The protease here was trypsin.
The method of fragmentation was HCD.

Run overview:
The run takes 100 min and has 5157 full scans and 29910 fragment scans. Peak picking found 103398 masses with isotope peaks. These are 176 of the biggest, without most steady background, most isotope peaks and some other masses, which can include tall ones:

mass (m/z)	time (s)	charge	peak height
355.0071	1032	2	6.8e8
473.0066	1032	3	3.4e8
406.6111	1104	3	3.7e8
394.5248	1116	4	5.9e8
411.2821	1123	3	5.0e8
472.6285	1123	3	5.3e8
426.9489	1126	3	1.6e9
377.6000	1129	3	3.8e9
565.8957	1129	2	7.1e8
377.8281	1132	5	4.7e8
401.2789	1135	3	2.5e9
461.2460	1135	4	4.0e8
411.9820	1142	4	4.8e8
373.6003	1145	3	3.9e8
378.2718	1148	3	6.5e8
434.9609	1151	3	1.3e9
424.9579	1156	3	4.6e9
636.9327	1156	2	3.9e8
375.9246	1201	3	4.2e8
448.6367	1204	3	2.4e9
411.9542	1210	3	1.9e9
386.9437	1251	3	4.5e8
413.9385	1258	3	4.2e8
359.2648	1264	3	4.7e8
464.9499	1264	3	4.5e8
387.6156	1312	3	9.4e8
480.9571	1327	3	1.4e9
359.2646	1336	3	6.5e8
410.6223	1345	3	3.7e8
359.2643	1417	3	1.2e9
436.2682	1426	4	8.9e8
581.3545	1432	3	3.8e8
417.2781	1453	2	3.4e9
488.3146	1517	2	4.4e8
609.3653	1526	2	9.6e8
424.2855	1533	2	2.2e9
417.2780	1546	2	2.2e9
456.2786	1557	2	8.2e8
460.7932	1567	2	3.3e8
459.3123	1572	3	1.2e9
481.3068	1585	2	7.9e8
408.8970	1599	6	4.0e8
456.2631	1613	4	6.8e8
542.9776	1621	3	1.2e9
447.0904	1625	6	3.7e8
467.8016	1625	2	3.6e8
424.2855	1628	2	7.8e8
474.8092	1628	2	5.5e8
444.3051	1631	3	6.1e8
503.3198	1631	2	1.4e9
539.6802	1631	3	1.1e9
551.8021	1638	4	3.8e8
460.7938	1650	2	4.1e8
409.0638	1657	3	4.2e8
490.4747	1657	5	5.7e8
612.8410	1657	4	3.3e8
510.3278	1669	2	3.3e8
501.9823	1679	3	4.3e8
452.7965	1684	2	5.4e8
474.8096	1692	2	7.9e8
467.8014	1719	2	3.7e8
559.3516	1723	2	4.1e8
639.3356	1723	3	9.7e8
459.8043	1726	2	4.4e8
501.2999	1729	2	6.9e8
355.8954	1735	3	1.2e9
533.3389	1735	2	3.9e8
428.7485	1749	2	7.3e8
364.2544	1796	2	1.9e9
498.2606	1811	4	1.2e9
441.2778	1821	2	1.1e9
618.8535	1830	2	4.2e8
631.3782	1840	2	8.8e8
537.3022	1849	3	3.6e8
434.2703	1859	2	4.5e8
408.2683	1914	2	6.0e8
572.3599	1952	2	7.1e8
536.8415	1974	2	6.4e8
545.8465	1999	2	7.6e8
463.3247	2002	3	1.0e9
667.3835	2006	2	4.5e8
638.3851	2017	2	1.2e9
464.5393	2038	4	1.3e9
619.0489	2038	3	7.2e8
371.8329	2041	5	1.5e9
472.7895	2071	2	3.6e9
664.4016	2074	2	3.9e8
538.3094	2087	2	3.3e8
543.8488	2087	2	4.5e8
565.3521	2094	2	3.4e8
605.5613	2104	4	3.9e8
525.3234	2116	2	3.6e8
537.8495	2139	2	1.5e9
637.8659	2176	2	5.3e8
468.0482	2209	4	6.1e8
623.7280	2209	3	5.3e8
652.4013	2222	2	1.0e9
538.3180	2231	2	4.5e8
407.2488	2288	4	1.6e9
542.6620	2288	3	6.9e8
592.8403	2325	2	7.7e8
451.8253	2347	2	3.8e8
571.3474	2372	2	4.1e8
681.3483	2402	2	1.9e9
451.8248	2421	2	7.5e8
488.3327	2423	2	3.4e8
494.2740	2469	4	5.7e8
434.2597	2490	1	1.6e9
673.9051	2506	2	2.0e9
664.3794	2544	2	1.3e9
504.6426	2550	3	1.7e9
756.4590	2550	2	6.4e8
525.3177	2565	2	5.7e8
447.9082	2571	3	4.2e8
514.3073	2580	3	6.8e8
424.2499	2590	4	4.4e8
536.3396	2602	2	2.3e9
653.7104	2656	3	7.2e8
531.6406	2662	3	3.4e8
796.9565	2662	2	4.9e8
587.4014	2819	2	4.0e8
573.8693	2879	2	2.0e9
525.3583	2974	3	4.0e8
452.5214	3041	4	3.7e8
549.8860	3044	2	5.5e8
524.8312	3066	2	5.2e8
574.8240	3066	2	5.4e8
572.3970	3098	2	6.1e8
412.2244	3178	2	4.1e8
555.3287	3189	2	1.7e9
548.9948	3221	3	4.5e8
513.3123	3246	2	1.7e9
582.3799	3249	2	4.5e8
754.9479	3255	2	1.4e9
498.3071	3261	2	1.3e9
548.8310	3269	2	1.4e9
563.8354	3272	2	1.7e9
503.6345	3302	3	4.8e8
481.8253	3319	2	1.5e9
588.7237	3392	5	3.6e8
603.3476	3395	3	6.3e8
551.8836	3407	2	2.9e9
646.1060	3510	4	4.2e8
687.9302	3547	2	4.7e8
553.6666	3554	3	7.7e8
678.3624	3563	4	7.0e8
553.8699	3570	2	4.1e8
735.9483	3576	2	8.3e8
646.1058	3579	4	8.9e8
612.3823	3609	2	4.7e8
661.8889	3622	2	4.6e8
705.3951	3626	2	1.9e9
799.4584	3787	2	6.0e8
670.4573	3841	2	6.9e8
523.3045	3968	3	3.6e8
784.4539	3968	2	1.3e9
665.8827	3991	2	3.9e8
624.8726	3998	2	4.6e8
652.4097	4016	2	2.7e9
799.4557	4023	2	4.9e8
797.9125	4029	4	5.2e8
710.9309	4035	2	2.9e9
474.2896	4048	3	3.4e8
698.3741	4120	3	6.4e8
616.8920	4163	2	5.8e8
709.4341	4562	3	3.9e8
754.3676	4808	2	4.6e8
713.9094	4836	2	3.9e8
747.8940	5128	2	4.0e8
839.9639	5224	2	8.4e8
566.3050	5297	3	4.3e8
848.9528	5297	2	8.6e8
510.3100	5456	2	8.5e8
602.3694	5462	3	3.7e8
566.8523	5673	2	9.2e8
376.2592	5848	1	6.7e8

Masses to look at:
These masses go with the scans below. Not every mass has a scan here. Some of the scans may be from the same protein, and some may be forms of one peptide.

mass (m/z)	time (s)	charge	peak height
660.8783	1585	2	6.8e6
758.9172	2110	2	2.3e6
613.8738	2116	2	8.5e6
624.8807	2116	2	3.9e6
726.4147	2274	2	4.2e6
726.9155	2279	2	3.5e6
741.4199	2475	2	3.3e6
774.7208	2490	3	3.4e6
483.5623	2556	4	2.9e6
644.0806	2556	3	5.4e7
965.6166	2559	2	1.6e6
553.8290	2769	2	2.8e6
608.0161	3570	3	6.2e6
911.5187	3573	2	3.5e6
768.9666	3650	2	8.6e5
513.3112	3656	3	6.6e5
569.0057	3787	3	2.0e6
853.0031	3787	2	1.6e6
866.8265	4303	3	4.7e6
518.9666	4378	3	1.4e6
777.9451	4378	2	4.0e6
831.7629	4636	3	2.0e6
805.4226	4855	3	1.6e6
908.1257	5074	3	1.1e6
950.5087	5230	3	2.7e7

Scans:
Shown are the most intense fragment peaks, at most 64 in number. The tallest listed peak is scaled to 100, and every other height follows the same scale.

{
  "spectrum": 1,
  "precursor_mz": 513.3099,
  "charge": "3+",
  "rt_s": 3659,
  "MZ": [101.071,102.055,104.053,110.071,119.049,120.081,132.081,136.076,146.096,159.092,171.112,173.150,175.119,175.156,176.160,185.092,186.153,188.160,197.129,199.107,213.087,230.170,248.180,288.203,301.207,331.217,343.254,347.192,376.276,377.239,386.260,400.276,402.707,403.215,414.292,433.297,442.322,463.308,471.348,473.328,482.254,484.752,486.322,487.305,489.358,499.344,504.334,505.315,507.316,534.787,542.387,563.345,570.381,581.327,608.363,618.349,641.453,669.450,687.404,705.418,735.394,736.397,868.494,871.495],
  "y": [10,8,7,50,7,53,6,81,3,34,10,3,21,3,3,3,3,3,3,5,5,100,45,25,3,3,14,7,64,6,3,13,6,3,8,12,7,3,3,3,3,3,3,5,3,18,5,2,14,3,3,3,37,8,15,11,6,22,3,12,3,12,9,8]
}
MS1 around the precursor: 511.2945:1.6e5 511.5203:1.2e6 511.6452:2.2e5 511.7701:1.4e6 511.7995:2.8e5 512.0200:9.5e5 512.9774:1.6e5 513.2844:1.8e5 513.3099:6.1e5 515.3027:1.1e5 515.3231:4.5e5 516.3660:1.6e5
Assignments: 104.053 = imm(M), 136.076 = imm(Y), 230.170 = intact tag, 343.254 = b1, 376.276 = y1, 400.276 = b2, 471.348 = a3, 499.344 = b3, 507.316 = y2, 542.387 = a4, 570.381 = b4, 608.363 = y3, 641.453 = a5, 669.450 = b5, 687.404 = y4-18, 705.418 = y4
Likeliest peptide: [+229.1629]-IGVAVYPTMK[+229.1629] selected as M+1 0.99

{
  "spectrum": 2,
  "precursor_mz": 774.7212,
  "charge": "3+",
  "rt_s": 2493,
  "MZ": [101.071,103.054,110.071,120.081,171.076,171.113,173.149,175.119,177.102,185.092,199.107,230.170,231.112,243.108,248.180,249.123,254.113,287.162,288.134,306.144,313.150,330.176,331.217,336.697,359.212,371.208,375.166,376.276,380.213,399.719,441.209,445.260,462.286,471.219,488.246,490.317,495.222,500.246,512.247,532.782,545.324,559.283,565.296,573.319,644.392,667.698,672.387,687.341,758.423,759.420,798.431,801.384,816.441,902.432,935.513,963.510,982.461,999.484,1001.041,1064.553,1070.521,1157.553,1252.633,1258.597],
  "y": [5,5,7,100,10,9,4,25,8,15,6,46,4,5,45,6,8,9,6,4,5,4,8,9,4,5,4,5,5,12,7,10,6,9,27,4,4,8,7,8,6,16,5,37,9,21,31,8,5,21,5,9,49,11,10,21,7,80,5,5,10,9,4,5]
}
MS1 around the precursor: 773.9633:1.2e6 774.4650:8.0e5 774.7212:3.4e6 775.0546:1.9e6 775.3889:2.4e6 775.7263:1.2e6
Assignments: 101.071 = imm(Q), 120.081 = imm(F), 171.113 = internal PT-28, 175.119 = y1, 185.092 = internal PS, 199.107 = internal PT, 230.170 = intact tag, 231.112 = internal FT-18, 243.108 = internal NQ, 249.123 = internal FT, 288.134 = internal GFT-18, 306.144 = internal GFT, 313.150 = internal PTN, 331.217 = b1, 441.209 = internal PTNQ, 445.260 = b2, 471.219 = y4-17, 488.246 = y4, 500.246 = y9(2+), 512.247 = internal PTNQA, 545.324 = a3, 559.283 = y5, 573.319 = b3, 644.392 = a4, 672.387 = b4, 687.341 = y6, 759.420 = b5, 798.431 = b6-18, 801.384 = y7, 816.441 = b6, 902.432 = y8, 935.513 = a7, 963.510 = b7, 982.461 = y9-17, 999.484 = y9, 1064.553 = b8, 1070.521 = y10, 1157.553 = y11, 1252.633 = b10, 1258.597 = y12
Likeliest peptide: [+229.1629]-TNQVSGFTTSAPTNQAPSER 0.99

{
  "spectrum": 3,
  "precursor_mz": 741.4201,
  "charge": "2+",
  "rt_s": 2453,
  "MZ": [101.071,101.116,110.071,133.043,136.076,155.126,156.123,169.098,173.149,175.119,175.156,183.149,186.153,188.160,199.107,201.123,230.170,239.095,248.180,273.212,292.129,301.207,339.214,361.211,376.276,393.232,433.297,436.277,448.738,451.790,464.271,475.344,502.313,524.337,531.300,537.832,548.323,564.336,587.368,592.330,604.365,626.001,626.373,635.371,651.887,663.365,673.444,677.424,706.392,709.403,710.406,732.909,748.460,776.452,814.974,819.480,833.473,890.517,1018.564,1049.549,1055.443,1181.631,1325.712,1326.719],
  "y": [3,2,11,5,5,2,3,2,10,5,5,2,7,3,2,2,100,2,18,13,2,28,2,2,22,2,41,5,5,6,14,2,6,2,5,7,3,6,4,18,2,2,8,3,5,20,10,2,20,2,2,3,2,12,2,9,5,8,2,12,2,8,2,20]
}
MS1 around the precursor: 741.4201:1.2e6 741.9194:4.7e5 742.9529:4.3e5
Assignments: 101.071 = imm(Q), 136.076 = imm(Y), 230.170 = intact tag, 273.212 = a1, 292.129 = internal YQ, 301.207 = b1, 376.276 = y1, 433.297 = y2, 436.277 = a2, 464.271 = b2, 531.300 = y3-17, 548.323 = y3, 564.336 = a3, 592.330 = b3, 635.371 = a4, 663.365 = b4, 706.392 = y5, 732.909 = prec-17(2+), 748.460 = a5, 776.452 = b5, 819.480 = y6, 833.473 = b6, 890.517 = y7, 1018.564 = y8, 1049.549 = b8, 1181.631 = y9
Likeliest peptide: [+229.1629]-AYQAIGTDGK[+229.1629] 0.99

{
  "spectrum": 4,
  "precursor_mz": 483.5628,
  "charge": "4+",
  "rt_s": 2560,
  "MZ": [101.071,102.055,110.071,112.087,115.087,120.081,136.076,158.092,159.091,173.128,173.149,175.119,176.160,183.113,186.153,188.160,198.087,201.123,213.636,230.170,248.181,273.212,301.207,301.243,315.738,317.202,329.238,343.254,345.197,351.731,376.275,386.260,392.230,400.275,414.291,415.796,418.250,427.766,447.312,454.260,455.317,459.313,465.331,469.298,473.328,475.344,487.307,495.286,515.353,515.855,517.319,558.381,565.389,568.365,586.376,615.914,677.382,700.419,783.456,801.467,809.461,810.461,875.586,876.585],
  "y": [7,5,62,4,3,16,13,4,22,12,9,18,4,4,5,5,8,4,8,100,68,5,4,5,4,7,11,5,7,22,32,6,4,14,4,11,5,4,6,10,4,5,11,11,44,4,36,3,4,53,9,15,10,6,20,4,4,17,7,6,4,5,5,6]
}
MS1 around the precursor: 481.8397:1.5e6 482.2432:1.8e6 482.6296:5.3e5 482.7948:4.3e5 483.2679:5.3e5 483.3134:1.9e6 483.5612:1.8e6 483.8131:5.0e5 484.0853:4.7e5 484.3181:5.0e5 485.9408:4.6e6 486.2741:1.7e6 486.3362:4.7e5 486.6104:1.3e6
Assignments: 230.170 = intact tag, 301.243 = a1, 329.238 = b1, 376.275 = y1, 400.275 = b2, 415.796 = y3(2+), 455.317 = y2-18, 459.313 = a3, 465.331 = y4(2+), 469.298 = b3-18, 473.328 = y2, 487.307 = b3, 515.855 = y5(2+), 558.381 = a4, 565.389 = y6(2+), 568.365 = b4-18, 586.376 = b4, 615.914 = y7(2+), 700.419 = b5, 783.456 = b6-18, 801.467 = b6
Likeliest peptide: [+229.1629]-VASVNTVTVK[+229.1629]PK[+229.1629] selected as M+1 0.99

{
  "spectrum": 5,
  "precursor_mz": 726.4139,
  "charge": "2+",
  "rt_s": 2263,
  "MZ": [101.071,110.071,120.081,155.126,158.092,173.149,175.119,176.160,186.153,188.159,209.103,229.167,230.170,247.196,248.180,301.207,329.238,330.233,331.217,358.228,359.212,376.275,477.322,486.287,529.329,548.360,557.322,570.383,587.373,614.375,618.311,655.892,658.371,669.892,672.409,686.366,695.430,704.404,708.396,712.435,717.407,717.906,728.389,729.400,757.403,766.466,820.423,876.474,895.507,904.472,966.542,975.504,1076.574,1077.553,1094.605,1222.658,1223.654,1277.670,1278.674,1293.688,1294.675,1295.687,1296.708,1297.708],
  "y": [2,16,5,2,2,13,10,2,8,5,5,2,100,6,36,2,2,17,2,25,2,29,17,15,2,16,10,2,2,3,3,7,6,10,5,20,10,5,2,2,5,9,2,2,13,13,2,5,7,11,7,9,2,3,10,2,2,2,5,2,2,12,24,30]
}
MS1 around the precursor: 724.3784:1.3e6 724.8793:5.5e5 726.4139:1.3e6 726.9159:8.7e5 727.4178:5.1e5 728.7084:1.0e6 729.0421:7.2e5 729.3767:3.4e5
Assignments: 101.071 = imm(Q), 120.081 = imm(F), 230.170 = intact tag, 330.233 = a1, 358.228 = b1, 376.275 = y1, 477.322 = y2, 486.287 = b2, 529.329 = a3, 548.360 = y3, 557.322 = b3, 658.371 = a4, 686.366 = b4, 695.430 = y4, 717.407 = prec-18(2+), 717.906 = prec-17(2+), 757.403 = b5, 766.466 = y5, 876.474 = a6, 895.507 = y6, 904.472 = b6, 966.542 = y7, 975.504 = b7, 1094.605 = y8
Likeliest peptide: [+229.1629]-QQAEAFATK[+229.1629] 0.99

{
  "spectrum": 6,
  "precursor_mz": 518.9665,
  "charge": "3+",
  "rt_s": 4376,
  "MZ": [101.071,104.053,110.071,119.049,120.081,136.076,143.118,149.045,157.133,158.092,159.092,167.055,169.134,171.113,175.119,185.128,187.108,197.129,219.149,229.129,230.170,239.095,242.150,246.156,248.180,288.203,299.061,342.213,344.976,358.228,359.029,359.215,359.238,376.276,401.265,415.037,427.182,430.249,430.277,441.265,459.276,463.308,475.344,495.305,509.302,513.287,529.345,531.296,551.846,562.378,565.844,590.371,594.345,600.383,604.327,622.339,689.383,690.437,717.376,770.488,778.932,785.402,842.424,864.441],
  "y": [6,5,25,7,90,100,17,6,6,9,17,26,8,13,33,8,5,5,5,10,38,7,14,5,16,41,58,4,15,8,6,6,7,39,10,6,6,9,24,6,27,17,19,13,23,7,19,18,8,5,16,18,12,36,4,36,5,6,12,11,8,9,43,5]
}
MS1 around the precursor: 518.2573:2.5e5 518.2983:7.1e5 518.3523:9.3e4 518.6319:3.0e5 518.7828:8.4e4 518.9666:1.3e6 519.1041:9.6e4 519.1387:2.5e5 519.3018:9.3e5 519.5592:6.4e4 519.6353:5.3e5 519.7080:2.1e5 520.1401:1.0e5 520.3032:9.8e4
Assignments: 136.076 = imm(Y), 158.092 = y1-17, 175.119 = y1, 229.129 = y2-17, 230.170 = intact tag, 242.150 = internal GIA, 246.156 = y2, 342.213 = y3-17, 358.228 = b2, 359.238 = y3, 430.277 = y4, 441.265 = b3-18, 459.276 = b3, 513.287 = prec-17(3+), 529.345 = y5, 594.345 = a4, 600.383 = y6, 604.327 = b4-18, 622.339 = b4, 770.488 = y8, 785.402 = b5, 842.424 = b6
Likeliest peptide: [+229.1629]-GATYYGIAVALAR 0.99

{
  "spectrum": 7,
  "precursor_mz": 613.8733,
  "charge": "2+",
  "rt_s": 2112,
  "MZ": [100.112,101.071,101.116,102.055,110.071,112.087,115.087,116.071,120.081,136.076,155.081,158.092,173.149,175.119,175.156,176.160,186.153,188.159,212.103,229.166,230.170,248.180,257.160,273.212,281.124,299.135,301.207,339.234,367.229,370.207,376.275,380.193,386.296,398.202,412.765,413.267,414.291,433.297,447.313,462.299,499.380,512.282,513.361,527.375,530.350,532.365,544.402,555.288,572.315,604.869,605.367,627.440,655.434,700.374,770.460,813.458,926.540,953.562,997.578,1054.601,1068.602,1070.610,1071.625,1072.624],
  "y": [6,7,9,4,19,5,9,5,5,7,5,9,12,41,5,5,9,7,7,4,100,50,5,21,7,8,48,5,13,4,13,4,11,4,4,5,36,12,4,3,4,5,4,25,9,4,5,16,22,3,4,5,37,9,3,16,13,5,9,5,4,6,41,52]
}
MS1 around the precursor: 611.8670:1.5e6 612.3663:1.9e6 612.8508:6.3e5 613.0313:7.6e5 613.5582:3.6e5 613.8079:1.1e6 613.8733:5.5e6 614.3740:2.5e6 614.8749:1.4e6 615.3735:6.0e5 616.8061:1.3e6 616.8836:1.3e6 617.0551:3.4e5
Assignments: 101.071 = imm(Q), 112.087 = imm(R-17), 158.092 = y1-17, 175.119 = y1, 212.103 = internal PGG, 230.170 = intact tag, 257.160 = y2-17, 273.212 = a1, 299.135 = internal PGGS, 301.207 = b1, 386.296 = a2, 398.202 = internal PGGSV, 414.291 = b2, 499.380 = a3, 527.375 = b3, 555.288 = y6-17, 572.315 = y6, 604.869 = prec-18(2+), 605.367 = prec-17(2+), 627.440 = a4, 655.434 = b4, 700.374 = y7, 813.458 = y8, 926.540 = y9, 953.562 = b8
Likeliest peptide: [+229.1629]-AIIQPGGSVR 0.99

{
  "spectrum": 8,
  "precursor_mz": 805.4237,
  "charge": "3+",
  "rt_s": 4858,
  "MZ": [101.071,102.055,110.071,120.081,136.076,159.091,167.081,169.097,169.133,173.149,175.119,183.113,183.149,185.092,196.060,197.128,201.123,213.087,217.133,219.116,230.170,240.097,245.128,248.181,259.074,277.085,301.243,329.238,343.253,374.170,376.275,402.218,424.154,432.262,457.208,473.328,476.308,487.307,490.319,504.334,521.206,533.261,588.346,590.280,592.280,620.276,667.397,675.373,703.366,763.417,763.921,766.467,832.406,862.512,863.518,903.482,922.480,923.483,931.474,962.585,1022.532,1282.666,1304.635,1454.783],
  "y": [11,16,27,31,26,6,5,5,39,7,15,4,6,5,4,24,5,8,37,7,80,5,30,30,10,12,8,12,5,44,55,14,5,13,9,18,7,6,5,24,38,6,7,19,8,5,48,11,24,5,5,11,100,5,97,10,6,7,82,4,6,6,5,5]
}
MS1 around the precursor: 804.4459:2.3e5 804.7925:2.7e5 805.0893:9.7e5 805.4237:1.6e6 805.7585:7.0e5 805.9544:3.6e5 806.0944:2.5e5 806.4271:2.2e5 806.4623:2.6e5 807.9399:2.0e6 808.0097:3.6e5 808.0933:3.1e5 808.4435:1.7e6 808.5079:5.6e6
Assignments: 101.071 = imm(Q), 102.055 = imm(E), 120.081 = imm(F), 136.076 = imm(Y), 169.133 = internal VP-28, 197.128 = internal VP, 217.133 = internal PF-28, 230.170 = intact tag, 245.128 = internal PF, 259.074 = internal EM[+15.9949]-18, 277.085 = internal EM[+15.9949], 374.170 = internal PFE, 376.275 = y1, 402.218 = b2, 424.154 = internal FEM[+15.9949], 432.262 = y5(2+), 487.307 = y2-17, 504.334 = y2, 521.206 = internal PFEM[+15.9949], 533.261 = b3, 590.280 = b4, 620.276 = internal PFEM[+15.9949]V, 667.397 = y3, 675.373 = a5, 703.366 = b5, 766.467 = y4, 832.406 = b6, 863.518 = y5, 903.482 = y13-18(2+), 931.474 = b7, 962.585 = y6, 1304.635 = b10
Likeliest peptide: [+229.1629]-GDMGIEVPFEM[+15.9949]VPVYQK[+229.1629] selected as M+1 0.95

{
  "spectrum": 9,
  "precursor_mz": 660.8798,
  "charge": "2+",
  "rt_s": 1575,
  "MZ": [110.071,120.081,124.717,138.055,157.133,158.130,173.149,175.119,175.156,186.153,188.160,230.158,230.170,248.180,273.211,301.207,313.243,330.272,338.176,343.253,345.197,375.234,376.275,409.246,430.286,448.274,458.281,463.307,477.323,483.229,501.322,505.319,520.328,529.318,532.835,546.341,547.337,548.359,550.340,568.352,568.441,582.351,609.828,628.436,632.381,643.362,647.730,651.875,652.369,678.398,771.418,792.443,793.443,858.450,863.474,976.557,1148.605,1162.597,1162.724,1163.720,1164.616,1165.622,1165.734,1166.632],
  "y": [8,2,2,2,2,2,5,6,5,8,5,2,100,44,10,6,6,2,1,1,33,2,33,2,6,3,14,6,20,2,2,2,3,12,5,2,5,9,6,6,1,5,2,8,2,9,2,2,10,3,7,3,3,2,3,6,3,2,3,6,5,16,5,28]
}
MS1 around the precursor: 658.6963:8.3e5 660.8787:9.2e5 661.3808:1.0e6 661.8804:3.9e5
Assignments: 230.170 = intact tag, 345.197 = b1, 376.275 = y1, 430.286 = a2, 458.281 = b2, 463.307 = y2, 501.322 = a3, 529.318 = b3, 550.340 = y3, 643.362 = b4, 651.875 = prec-18(2+), 652.369 = prec-17(2+), 678.398 = y4, 771.418 = b5, 792.443 = y5, 858.450 = b6, 863.474 = y6, 976.557 = y7
Likeliest peptide: [+229.1629]-DLANQSSK[+229.1629] 0.99

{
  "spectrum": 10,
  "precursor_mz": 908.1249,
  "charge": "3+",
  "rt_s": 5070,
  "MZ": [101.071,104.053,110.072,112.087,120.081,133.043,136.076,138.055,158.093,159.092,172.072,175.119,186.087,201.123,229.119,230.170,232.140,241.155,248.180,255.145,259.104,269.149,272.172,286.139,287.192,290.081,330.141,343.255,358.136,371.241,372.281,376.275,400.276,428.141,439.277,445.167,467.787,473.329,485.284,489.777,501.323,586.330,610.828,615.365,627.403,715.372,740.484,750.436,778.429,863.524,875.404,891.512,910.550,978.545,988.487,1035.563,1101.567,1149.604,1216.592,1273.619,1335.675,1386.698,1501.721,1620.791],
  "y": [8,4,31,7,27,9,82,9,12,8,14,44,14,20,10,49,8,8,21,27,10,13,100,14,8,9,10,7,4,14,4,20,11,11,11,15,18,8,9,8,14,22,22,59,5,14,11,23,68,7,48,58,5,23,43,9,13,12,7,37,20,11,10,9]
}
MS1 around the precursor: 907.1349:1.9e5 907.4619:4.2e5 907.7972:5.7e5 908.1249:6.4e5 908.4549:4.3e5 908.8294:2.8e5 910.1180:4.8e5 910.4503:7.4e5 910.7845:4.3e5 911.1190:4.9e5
Assignments: 112.087 = imm(R-17), 133.043 = imm(C(cam)), 136.076 = imm(Y), 158.093 = y1-17, 172.072 = internal GN, 175.119 = y1, 186.087 = internal NA, 201.123 = internal LS, 229.119 = internal DL, 230.170 = intact tag, 255.145 = y2-17, 259.104 = internal SGN, 272.172 = y2, 286.139 = internal DLG, 287.192 = b1, 290.081 = internal C[+57.0215]E, 330.141 = internal SGNA, 358.136 = internal GNAD, 371.241 = y3, 372.281 = a2, 400.276 = b2, 473.329 = a3, 485.284 = y4, 501.323 = b3, 586.330 = y5, 615.365 = b4, 715.372 = y6, 750.436 = a5, 778.429 = b5, 875.404 = y7, 891.512 = b6, 978.545 = b7, 988.487 = y8, 1035.563 = b8, 1101.567 = y9, 1149.604 = b9, 1216.592 = y10, 1273.619 = y11, 1335.675 = b11, 1386.698 = y12, 1501.721 = y13, 1620.791 = b14
Likeliest peptide: [+229.1629]-GLTNYLSGNADLGDIIC[+57.0215]ETNVPR selected as M+1 0.99

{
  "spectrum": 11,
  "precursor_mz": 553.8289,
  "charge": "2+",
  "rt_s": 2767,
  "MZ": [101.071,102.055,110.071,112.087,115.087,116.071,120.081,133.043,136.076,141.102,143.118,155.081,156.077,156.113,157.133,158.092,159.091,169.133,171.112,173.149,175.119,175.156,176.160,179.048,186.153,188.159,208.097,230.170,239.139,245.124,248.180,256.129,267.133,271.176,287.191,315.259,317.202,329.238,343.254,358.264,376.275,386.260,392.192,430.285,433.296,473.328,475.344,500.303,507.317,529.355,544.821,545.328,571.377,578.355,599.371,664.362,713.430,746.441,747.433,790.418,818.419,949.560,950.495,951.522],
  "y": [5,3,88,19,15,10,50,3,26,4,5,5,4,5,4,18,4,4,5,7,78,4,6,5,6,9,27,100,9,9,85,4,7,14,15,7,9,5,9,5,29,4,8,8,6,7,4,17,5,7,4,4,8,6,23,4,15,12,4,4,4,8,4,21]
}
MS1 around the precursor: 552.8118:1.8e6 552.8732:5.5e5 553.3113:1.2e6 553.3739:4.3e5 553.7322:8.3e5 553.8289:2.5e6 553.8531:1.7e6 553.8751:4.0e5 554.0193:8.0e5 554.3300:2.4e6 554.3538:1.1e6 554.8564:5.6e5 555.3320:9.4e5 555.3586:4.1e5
Assignments: 112.087 = imm(R-17), 120.081 = imm(F), 158.092 = y1-17, 175.119 = y1, 230.170 = intact tag, 245.124 = y2-17, 287.191 = b1, 358.264 = a2, 386.260 = b2, 500.303 = b3, 544.821 = prec-18(2+), 545.328 = prec-18(2+) iso1, 571.377 = a4, 599.371 = b4, 746.441 = b5
Likeliest peptide: [+229.1629]-GVNVFVSR 0.98

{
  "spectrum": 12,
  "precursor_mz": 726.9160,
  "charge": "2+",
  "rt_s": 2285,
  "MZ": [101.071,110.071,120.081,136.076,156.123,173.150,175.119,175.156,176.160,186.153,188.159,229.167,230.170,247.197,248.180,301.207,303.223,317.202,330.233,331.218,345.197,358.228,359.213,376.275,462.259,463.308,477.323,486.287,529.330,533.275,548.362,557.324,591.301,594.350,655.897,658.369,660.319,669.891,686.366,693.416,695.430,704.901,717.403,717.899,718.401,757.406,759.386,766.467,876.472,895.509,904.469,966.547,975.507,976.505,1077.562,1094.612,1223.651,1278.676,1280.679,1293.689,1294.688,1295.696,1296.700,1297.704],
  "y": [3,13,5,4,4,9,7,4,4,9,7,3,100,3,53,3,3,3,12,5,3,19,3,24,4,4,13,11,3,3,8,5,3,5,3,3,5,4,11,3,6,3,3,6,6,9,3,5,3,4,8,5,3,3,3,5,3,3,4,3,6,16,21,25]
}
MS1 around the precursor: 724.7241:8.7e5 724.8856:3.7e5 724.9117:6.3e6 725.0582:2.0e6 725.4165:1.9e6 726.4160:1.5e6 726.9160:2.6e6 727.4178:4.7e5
Assignments: 101.071 = imm(Q), 120.081 = imm(F), 230.170 = intact tag, 330.233 = a1, 358.228 = b1, 376.275 = y1, 477.323 = y2, 486.287 = b2, 529.330 = a3, 548.362 = y3, 557.324 = b3, 658.369 = a4, 686.366 = b4, 695.430 = y4, 717.899 = prec-17(2+), 718.401 = prec-17(2+) iso1, 757.406 = b5, 766.467 = y5, 876.472 = a6, 895.509 = y6, 904.469 = b6, 966.547 = y7, 975.507 = b7, 976.505 = b7 iso1, 1094.612 = y8
Likeliest peptide: [+229.1629]-QQAEAFATK[+229.1629] selected as M+1 0.99

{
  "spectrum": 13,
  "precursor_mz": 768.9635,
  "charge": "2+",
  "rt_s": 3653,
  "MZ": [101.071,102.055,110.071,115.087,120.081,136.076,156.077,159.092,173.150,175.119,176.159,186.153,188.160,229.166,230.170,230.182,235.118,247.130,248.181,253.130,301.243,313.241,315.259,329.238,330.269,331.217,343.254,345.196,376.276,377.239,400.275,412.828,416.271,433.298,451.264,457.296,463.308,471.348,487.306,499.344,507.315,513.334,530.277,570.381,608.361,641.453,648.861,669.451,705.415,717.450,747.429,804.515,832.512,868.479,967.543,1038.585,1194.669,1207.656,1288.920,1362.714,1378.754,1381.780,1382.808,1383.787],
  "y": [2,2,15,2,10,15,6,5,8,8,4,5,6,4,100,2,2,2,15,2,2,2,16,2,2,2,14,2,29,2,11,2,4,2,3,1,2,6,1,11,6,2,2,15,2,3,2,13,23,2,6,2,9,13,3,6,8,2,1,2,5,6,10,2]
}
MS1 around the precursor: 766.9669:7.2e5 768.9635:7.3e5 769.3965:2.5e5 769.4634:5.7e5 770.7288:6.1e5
Assignments: 136.076 = imm(Y), 230.170 = intact tag, 315.259 = a1, 343.254 = b1, 376.276 = y1, 400.275 = b2, 471.348 = a3, 499.344 = b3, 507.315 = y2, 570.381 = b4, 608.361 = y3, 641.453 = a5, 669.451 = b5, 705.415 = y4, 804.515 = a6, 832.512 = b6, 868.479 = y5, 967.543 = y6, 1038.585 = y7, 1194.669 = y9
Likeliest peptide: [+229.1629]-IGVAVYPTMK[+229.1629] 0.99

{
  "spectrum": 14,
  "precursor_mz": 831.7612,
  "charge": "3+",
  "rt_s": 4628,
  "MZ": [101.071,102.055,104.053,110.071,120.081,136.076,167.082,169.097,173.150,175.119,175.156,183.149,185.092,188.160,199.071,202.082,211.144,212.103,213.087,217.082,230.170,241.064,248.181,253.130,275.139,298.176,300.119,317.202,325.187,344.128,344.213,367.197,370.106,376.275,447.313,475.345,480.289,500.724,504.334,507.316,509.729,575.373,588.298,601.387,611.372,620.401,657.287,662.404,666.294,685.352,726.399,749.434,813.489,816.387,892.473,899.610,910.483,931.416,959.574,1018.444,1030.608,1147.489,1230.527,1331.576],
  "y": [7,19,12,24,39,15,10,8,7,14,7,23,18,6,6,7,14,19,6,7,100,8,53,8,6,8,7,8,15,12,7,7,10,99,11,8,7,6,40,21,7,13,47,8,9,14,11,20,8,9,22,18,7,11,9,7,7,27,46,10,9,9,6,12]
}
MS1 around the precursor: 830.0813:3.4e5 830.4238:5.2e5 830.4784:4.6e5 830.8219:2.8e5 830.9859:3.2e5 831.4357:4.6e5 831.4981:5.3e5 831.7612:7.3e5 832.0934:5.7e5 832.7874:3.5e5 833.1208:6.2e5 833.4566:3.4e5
Assignments: 102.055 = imm(E), 104.053 = imm(M), 230.170 = intact tag, 298.176 = internal PLS, 344.128 = internal DPM, 376.275 = y1, 447.313 = y2, 480.289 = y8(2+), 504.334 = y3, 575.373 = y4, 588.298 = b3, 662.404 = y5, 685.352 = b4, 749.434 = y6, 816.387 = b5, 931.416 = b6, 959.574 = y8, 1018.444 = b7, 1030.608 = y9, 1147.489 = b8, 1230.527 = b9-18, 1331.576 = b10-18
Likeliest peptide: [+229.1629]-WGDPMDSETTLAPLSSAGAK[+229.1629] selected as M+1 0.99

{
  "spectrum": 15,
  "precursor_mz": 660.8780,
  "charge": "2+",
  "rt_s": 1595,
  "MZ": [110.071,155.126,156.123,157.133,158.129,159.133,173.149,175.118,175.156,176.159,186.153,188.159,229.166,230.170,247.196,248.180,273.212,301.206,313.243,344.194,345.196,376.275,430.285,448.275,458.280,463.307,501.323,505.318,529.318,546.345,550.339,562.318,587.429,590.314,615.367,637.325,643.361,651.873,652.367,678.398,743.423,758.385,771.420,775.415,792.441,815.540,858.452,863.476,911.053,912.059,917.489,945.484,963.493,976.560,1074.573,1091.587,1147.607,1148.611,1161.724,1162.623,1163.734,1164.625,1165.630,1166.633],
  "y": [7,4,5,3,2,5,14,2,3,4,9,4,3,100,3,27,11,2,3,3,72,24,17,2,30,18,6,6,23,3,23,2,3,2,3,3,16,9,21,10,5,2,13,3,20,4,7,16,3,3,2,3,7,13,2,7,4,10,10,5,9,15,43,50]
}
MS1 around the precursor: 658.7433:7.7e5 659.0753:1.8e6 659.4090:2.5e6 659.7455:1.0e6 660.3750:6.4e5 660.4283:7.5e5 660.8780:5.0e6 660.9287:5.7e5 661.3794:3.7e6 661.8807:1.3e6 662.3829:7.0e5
The same precursor as scan 9 and at about the same time. The peaks in common include that scan's b6, y1, y2, y3, y4, y5, y6 and y7.
Assignments: 230.170 = intact tag, 345.196 = b1, 376.275 = y1, 430.285 = a2, 458.280 = b2, 463.307 = y2, 501.323 = a3, 529.318 = b3, 550.339 = y3, 615.367 = a4, 643.361 = b4, 651.873 = prec-18(2+), 652.367 = prec-17(2+), 678.398 = y4, 743.423 = a5, 771.420 = b5, 775.415 = y5-17, 792.441 = y5, 858.452 = b6, 863.476 = y6, 917.489 = a7, 945.484 = b7, 976.560 = y7
Likeliest peptide: [+229.1629]-DLANQSSK[+229.1629] 0.99

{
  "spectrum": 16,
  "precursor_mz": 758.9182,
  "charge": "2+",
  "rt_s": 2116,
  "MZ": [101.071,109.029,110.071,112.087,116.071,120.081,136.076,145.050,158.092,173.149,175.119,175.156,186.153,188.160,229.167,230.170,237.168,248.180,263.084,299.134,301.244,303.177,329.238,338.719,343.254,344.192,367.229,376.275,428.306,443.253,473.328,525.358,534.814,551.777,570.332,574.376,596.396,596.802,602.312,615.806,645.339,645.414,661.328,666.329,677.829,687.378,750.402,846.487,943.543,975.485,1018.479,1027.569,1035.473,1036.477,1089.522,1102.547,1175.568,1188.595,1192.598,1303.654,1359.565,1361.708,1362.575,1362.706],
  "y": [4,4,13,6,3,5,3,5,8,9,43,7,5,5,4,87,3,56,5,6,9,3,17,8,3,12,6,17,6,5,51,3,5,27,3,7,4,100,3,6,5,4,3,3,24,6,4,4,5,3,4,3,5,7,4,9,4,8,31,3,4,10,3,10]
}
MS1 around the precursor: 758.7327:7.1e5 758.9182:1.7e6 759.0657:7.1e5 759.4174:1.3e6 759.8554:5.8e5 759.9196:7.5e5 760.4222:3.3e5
Assignments: 101.071 = imm(Q), 112.087 = imm(R-17), 158.092 = y1-17, 175.119 = y1, 230.170 = intact tag, 301.244 = a1, 329.238 = b1, 428.306 = b2, 661.328 = y6, 750.402 = prec-17(2+), 975.485 = y9, 1027.569 = b8, 1089.522 = y10, 1188.595 = y11
Likeliest peptide: [+229.1629]-VVNSQVGNVTDR 0.85

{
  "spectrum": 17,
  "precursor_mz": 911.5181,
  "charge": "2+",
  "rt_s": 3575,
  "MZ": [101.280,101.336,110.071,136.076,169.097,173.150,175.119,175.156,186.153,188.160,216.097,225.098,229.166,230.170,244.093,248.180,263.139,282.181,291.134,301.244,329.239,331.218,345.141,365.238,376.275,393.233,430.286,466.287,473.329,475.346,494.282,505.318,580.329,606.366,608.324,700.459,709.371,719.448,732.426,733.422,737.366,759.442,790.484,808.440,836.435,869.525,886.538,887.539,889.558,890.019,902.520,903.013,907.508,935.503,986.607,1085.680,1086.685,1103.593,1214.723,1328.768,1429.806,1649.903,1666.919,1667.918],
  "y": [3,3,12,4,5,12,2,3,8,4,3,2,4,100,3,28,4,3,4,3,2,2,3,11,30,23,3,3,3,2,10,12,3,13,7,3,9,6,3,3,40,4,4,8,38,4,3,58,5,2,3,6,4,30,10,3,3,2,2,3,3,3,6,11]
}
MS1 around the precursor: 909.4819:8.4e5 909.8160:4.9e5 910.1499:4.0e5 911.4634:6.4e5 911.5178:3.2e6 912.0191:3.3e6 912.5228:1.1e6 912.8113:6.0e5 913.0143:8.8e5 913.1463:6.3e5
Assignments: 136.076 = imm(Y), 169.097 = internal PA, 216.097 = internal TN, 230.170 = intact tag, 244.093 = internal NE, 282.181 = internal PAL, 345.141 = internal TNE, 365.238 = a1, 376.275 = y1, 393.233 = b1, 466.287 = a2, 494.282 = b2, 505.318 = y2, 580.329 = a3, 606.366 = y3, 608.324 = b3, 709.371 = a4, 719.448 = y4, 737.366 = b4, 790.484 = y5, 808.440 = a5, 836.435 = b5, 869.525 = y6-18, 887.539 = y6, 902.520 = prec-18(2+), 903.013 = prec-17(2+), 907.508 = a6, 935.503 = b6, 986.607 = y7, 1085.680 = y8, 1086.685 = y8 iso1, 1103.593 = b8, 1214.723 = y9, 1328.768 = y10, 1429.806 = y11
Likeliest peptide: [+229.1629]-YTNEVVPALTEK[+229.1629] 0.99

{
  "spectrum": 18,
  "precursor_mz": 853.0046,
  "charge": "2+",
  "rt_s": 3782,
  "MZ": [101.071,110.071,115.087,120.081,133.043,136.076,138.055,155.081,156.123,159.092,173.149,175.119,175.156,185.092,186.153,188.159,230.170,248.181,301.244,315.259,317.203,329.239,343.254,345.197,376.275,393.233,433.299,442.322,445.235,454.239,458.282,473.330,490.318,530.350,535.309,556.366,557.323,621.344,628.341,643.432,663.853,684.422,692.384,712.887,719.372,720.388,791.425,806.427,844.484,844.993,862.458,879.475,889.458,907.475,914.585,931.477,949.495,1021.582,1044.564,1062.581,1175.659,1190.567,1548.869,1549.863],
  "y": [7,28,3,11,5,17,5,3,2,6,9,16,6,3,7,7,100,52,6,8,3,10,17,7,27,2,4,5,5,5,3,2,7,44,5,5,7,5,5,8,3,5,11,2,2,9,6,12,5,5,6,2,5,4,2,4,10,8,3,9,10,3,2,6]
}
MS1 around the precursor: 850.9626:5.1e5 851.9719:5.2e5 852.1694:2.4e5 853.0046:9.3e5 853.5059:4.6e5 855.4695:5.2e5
Assignments: 136.076 = imm(Y), 230.170 = intact tag, 301.244 = a1, 329.239 = b1, 376.275 = y1, 433.299 = y2, 530.350 = y3, 557.323 = b4, 643.432 = y4, 720.388 = b5, 791.425 = b6, 844.484 = prec-17(2+), 844.993 = prec-17(2+) iso1, 862.458 = b7, 914.585 = y7, 931.477 = b8-18, 949.495 = b8, 1044.564 = b9-18, 1062.581 = b9, 1175.659 = b10
Likeliest peptide: [+229.1629]-VGGNYAASLLPGK[+229.1629] 0.99

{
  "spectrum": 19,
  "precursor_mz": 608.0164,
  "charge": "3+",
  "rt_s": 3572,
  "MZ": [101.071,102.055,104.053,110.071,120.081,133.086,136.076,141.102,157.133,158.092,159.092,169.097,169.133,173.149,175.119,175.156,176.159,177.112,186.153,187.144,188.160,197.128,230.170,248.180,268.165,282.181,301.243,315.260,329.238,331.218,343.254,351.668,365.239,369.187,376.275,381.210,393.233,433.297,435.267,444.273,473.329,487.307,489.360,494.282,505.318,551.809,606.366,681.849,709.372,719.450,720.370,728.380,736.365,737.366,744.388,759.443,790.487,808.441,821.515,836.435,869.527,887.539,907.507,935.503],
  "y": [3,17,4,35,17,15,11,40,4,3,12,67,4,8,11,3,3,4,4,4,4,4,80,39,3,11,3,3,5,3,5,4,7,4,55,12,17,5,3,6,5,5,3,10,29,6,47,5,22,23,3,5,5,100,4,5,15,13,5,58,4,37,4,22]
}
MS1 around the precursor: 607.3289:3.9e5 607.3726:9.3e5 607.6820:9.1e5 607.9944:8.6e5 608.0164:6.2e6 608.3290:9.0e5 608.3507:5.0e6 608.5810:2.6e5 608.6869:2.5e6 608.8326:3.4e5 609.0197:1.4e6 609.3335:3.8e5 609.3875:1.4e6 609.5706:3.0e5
The same neutral mass as scan 17, at another charge and at about the same time. Shared peaks include that scan's b5, b6, y1, y2, y3, y4, y5 and y6.
Assignments: 102.055 = imm(E), 136.076 = imm(Y), 141.102 = internal PA-28, 169.097 = internal PA, 169.133 = internal VP-28, 197.128 = internal VP, 230.170 = intact tag, 268.165 = internal VPA, 282.181 = internal PAL, 365.239 = a1, 376.275 = y1, 393.233 = b1, 435.267 = y6-18(2+), 444.273 = y6(2+), 487.307 = y2-18, 494.282 = b2, 505.318 = y2, 606.366 = y3, 709.372 = a4, 719.450 = y4, 737.366 = b4, 790.487 = y5, 808.441 = a5, 836.435 = b5, 869.527 = y6-18, 887.539 = y6, 907.507 = a6, 935.503 = b6
Likeliest peptide: [+229.1629]-YTNEVVPALTEK[+229.1629] 0.99

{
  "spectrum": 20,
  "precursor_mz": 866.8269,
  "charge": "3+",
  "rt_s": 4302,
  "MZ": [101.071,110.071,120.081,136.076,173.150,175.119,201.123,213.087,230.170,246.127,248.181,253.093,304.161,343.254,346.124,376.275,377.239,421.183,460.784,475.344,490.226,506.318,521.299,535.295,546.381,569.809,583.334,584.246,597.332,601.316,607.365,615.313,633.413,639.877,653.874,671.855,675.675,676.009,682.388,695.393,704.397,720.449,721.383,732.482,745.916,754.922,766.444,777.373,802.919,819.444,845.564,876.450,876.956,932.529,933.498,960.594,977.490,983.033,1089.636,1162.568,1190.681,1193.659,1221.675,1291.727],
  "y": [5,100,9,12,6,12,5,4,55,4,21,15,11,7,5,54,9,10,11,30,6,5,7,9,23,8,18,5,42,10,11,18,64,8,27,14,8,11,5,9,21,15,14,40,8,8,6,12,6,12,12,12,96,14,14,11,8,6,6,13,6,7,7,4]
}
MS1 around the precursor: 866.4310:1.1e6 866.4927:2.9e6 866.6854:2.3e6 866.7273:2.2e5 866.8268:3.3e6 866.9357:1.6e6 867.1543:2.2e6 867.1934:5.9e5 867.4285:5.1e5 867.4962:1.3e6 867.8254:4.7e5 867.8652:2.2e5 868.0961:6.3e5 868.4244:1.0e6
Assignments: 120.081 = imm(F), 230.170 = intact tag, 346.124 = internal TED, 376.275 = y1, 460.784 = b4(2+), 475.344 = y2, 546.381 = y3, 597.332 = b7(2+), 633.413 = y4, 653.874 = b8(2+), 695.393 = b9-18(2+), 704.397 = b9(2+), 732.482 = y5, 745.916 = b10-18(2+), 754.922 = b10(2+), 819.444 = b11(2+), 845.564 = y6, 876.956 = b12(2+), 933.498 = b13(2+), 960.594 = y7, 983.033 = b14(2+), 1089.636 = y8, 1190.681 = y9, 1193.659 = b7, 1291.727 = y10
Likeliest peptide: [+229.1629]-GK[+229.1629]FESGELTTEDIVSAVK[+229.1629] selected as M+1 0.99

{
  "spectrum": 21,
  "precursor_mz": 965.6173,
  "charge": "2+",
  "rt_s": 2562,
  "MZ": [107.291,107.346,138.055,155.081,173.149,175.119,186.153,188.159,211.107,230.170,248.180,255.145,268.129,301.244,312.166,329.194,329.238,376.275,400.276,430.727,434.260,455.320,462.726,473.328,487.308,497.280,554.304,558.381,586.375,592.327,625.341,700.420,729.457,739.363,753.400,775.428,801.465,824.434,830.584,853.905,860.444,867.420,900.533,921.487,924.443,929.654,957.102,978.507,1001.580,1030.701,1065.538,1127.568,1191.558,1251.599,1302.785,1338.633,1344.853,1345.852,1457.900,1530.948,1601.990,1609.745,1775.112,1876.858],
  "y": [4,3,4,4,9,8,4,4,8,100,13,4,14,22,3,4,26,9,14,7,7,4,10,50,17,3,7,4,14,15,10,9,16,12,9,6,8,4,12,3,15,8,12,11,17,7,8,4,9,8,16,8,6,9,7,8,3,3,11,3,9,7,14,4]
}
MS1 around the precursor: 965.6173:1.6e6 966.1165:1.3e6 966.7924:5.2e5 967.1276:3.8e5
Assignments: 230.170 = intact tag, 301.244 = a1, 329.238 = b1, 376.275 = y1, 400.276 = b2, 455.320 = y2-18, 473.328 = y2, 487.308 = b3, 558.381 = a4, 586.375 = b4, 700.420 = b5, 729.457 = b10(2+), 801.465 = b6, 830.584 = y3, 900.533 = b7, 929.654 = y4, 957.102 = prec-17(2+), 1001.580 = b8, 1030.701 = y5, 1344.853 = y8, 1345.852 = y8 iso1, 1457.900 = b10, 1530.948 = y10, 1601.990 = y11
Likeliest peptide: [+229.1629]-VASVNTVTVK[+229.1629]PK[+229.1629] 0.99

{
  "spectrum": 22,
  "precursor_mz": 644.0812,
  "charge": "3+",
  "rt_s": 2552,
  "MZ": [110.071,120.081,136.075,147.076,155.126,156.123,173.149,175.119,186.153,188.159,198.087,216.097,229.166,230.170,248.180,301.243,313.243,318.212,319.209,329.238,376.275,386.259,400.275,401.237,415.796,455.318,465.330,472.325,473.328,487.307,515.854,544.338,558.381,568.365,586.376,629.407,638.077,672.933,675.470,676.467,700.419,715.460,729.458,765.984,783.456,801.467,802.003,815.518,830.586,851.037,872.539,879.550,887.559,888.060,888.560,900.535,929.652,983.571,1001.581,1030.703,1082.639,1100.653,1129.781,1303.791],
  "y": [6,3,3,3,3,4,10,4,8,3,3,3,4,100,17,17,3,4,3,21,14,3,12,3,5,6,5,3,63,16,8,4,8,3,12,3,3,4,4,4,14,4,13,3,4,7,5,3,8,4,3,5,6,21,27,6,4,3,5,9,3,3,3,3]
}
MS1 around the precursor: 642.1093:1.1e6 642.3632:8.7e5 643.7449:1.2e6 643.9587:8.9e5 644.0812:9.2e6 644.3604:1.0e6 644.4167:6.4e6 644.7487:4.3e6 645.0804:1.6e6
The same neutral mass as scan 21, at another charge and at about the same time. Shared peaks include scan 21's b7, b8, b10(2+), y1, y2, y3, y4 and y5.
Assignments: 198.087 = internal NT-18, 216.097 = internal NT, 230.170 = intact tag, 301.243 = a1, 329.238 = b1, 376.275 = y1, 400.275 = b2, 401.237 = internal TVTV, 415.796 = y3(2+), 455.318 = y2-18, 465.330 = y4(2+), 473.328 = y2, 487.307 = b3, 515.854 = y5(2+), 558.381 = a4, 568.365 = b4-18, 586.376 = b4, 638.077 = prec-18(3+), 672.933 = y8(2+), 700.419 = b5, 729.458 = b10(2+), 765.984 = y10(2+), 783.456 = b6-18, 801.467 = b6, 830.586 = y3, 872.539 = a7, 900.535 = b7, 929.652 = y4, 983.571 = b8-18, 1001.581 = b8, 1030.703 = y5, 1082.639 = b9-18, 1100.653 = b9
Likeliest peptide: [+229.1629]-VASVNTVTVK[+229.1629]PK[+229.1629] 0.99

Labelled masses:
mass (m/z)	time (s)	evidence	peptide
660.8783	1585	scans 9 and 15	[+229.1629]-DLANQSSK[+229.1629]
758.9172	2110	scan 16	[+229.1629]-VVNSQVGNVTDR
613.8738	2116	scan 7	[+229.1629]-AIIQPGGSVR
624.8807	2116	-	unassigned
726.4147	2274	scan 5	[+229.1629]-QQAEAFATK[+229.1629]
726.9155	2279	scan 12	[+229.1629]-QQAEAFATK[+229.1629] selected as M+1
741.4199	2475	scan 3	[+229.1629]-AYQAIGTDGK[+229.1629]
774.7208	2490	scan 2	[+229.1629]-TNQVSGFTTSAPTNQAPSER
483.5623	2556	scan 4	[+229.1629]-VASVNTVTVK[+229.1629]PK[+229.1629] selected as M+1
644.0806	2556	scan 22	[+229.1629]-VASVNTVTVK[+229.1629]PK[+229.1629]
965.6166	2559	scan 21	[+229.1629]-VASVNTVTVK[+229.1629]PK[+229.1629]
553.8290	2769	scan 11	[+229.1629]-GVNVFVSR
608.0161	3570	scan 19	[+229.1629]-YTNEVVPALTEK[+229.1629]
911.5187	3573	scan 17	[+229.1629]-YTNEVVPALTEK[+229.1629]
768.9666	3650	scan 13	[+229.1629]-IGVAVYPTMK[+229.1629]
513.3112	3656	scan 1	[+229.1629]-IGVAVYPTMK[+229.1629] selected as M+1
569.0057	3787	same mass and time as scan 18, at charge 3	[+229.1629]-VGGNYAASLLPGK[+229.1629]
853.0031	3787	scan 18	[+229.1629]-VGGNYAASLLPGK[+229.1629]
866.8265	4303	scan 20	[+229.1629]-GK[+229.1629]FESGELTTEDIVSAVK[+229.1629] selected as M+1
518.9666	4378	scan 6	[+229.1629]-GATYYGIAVALAR
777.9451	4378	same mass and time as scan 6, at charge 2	[+229.1629]-GATYYGIAVALAR
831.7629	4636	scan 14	[+229.1629]-WGDPMDSETTLAPLSSAGAK[+229.1629] selected as M+1
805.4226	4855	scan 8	[+229.1629]-GDMGIEVPFEM[+15.9949]VPVYQK[+229.1629] selected as M+1
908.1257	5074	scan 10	[+229.1629]-GLTNYLSGNADLGDIIC[+57.0215]ETNVPR selected as M+1
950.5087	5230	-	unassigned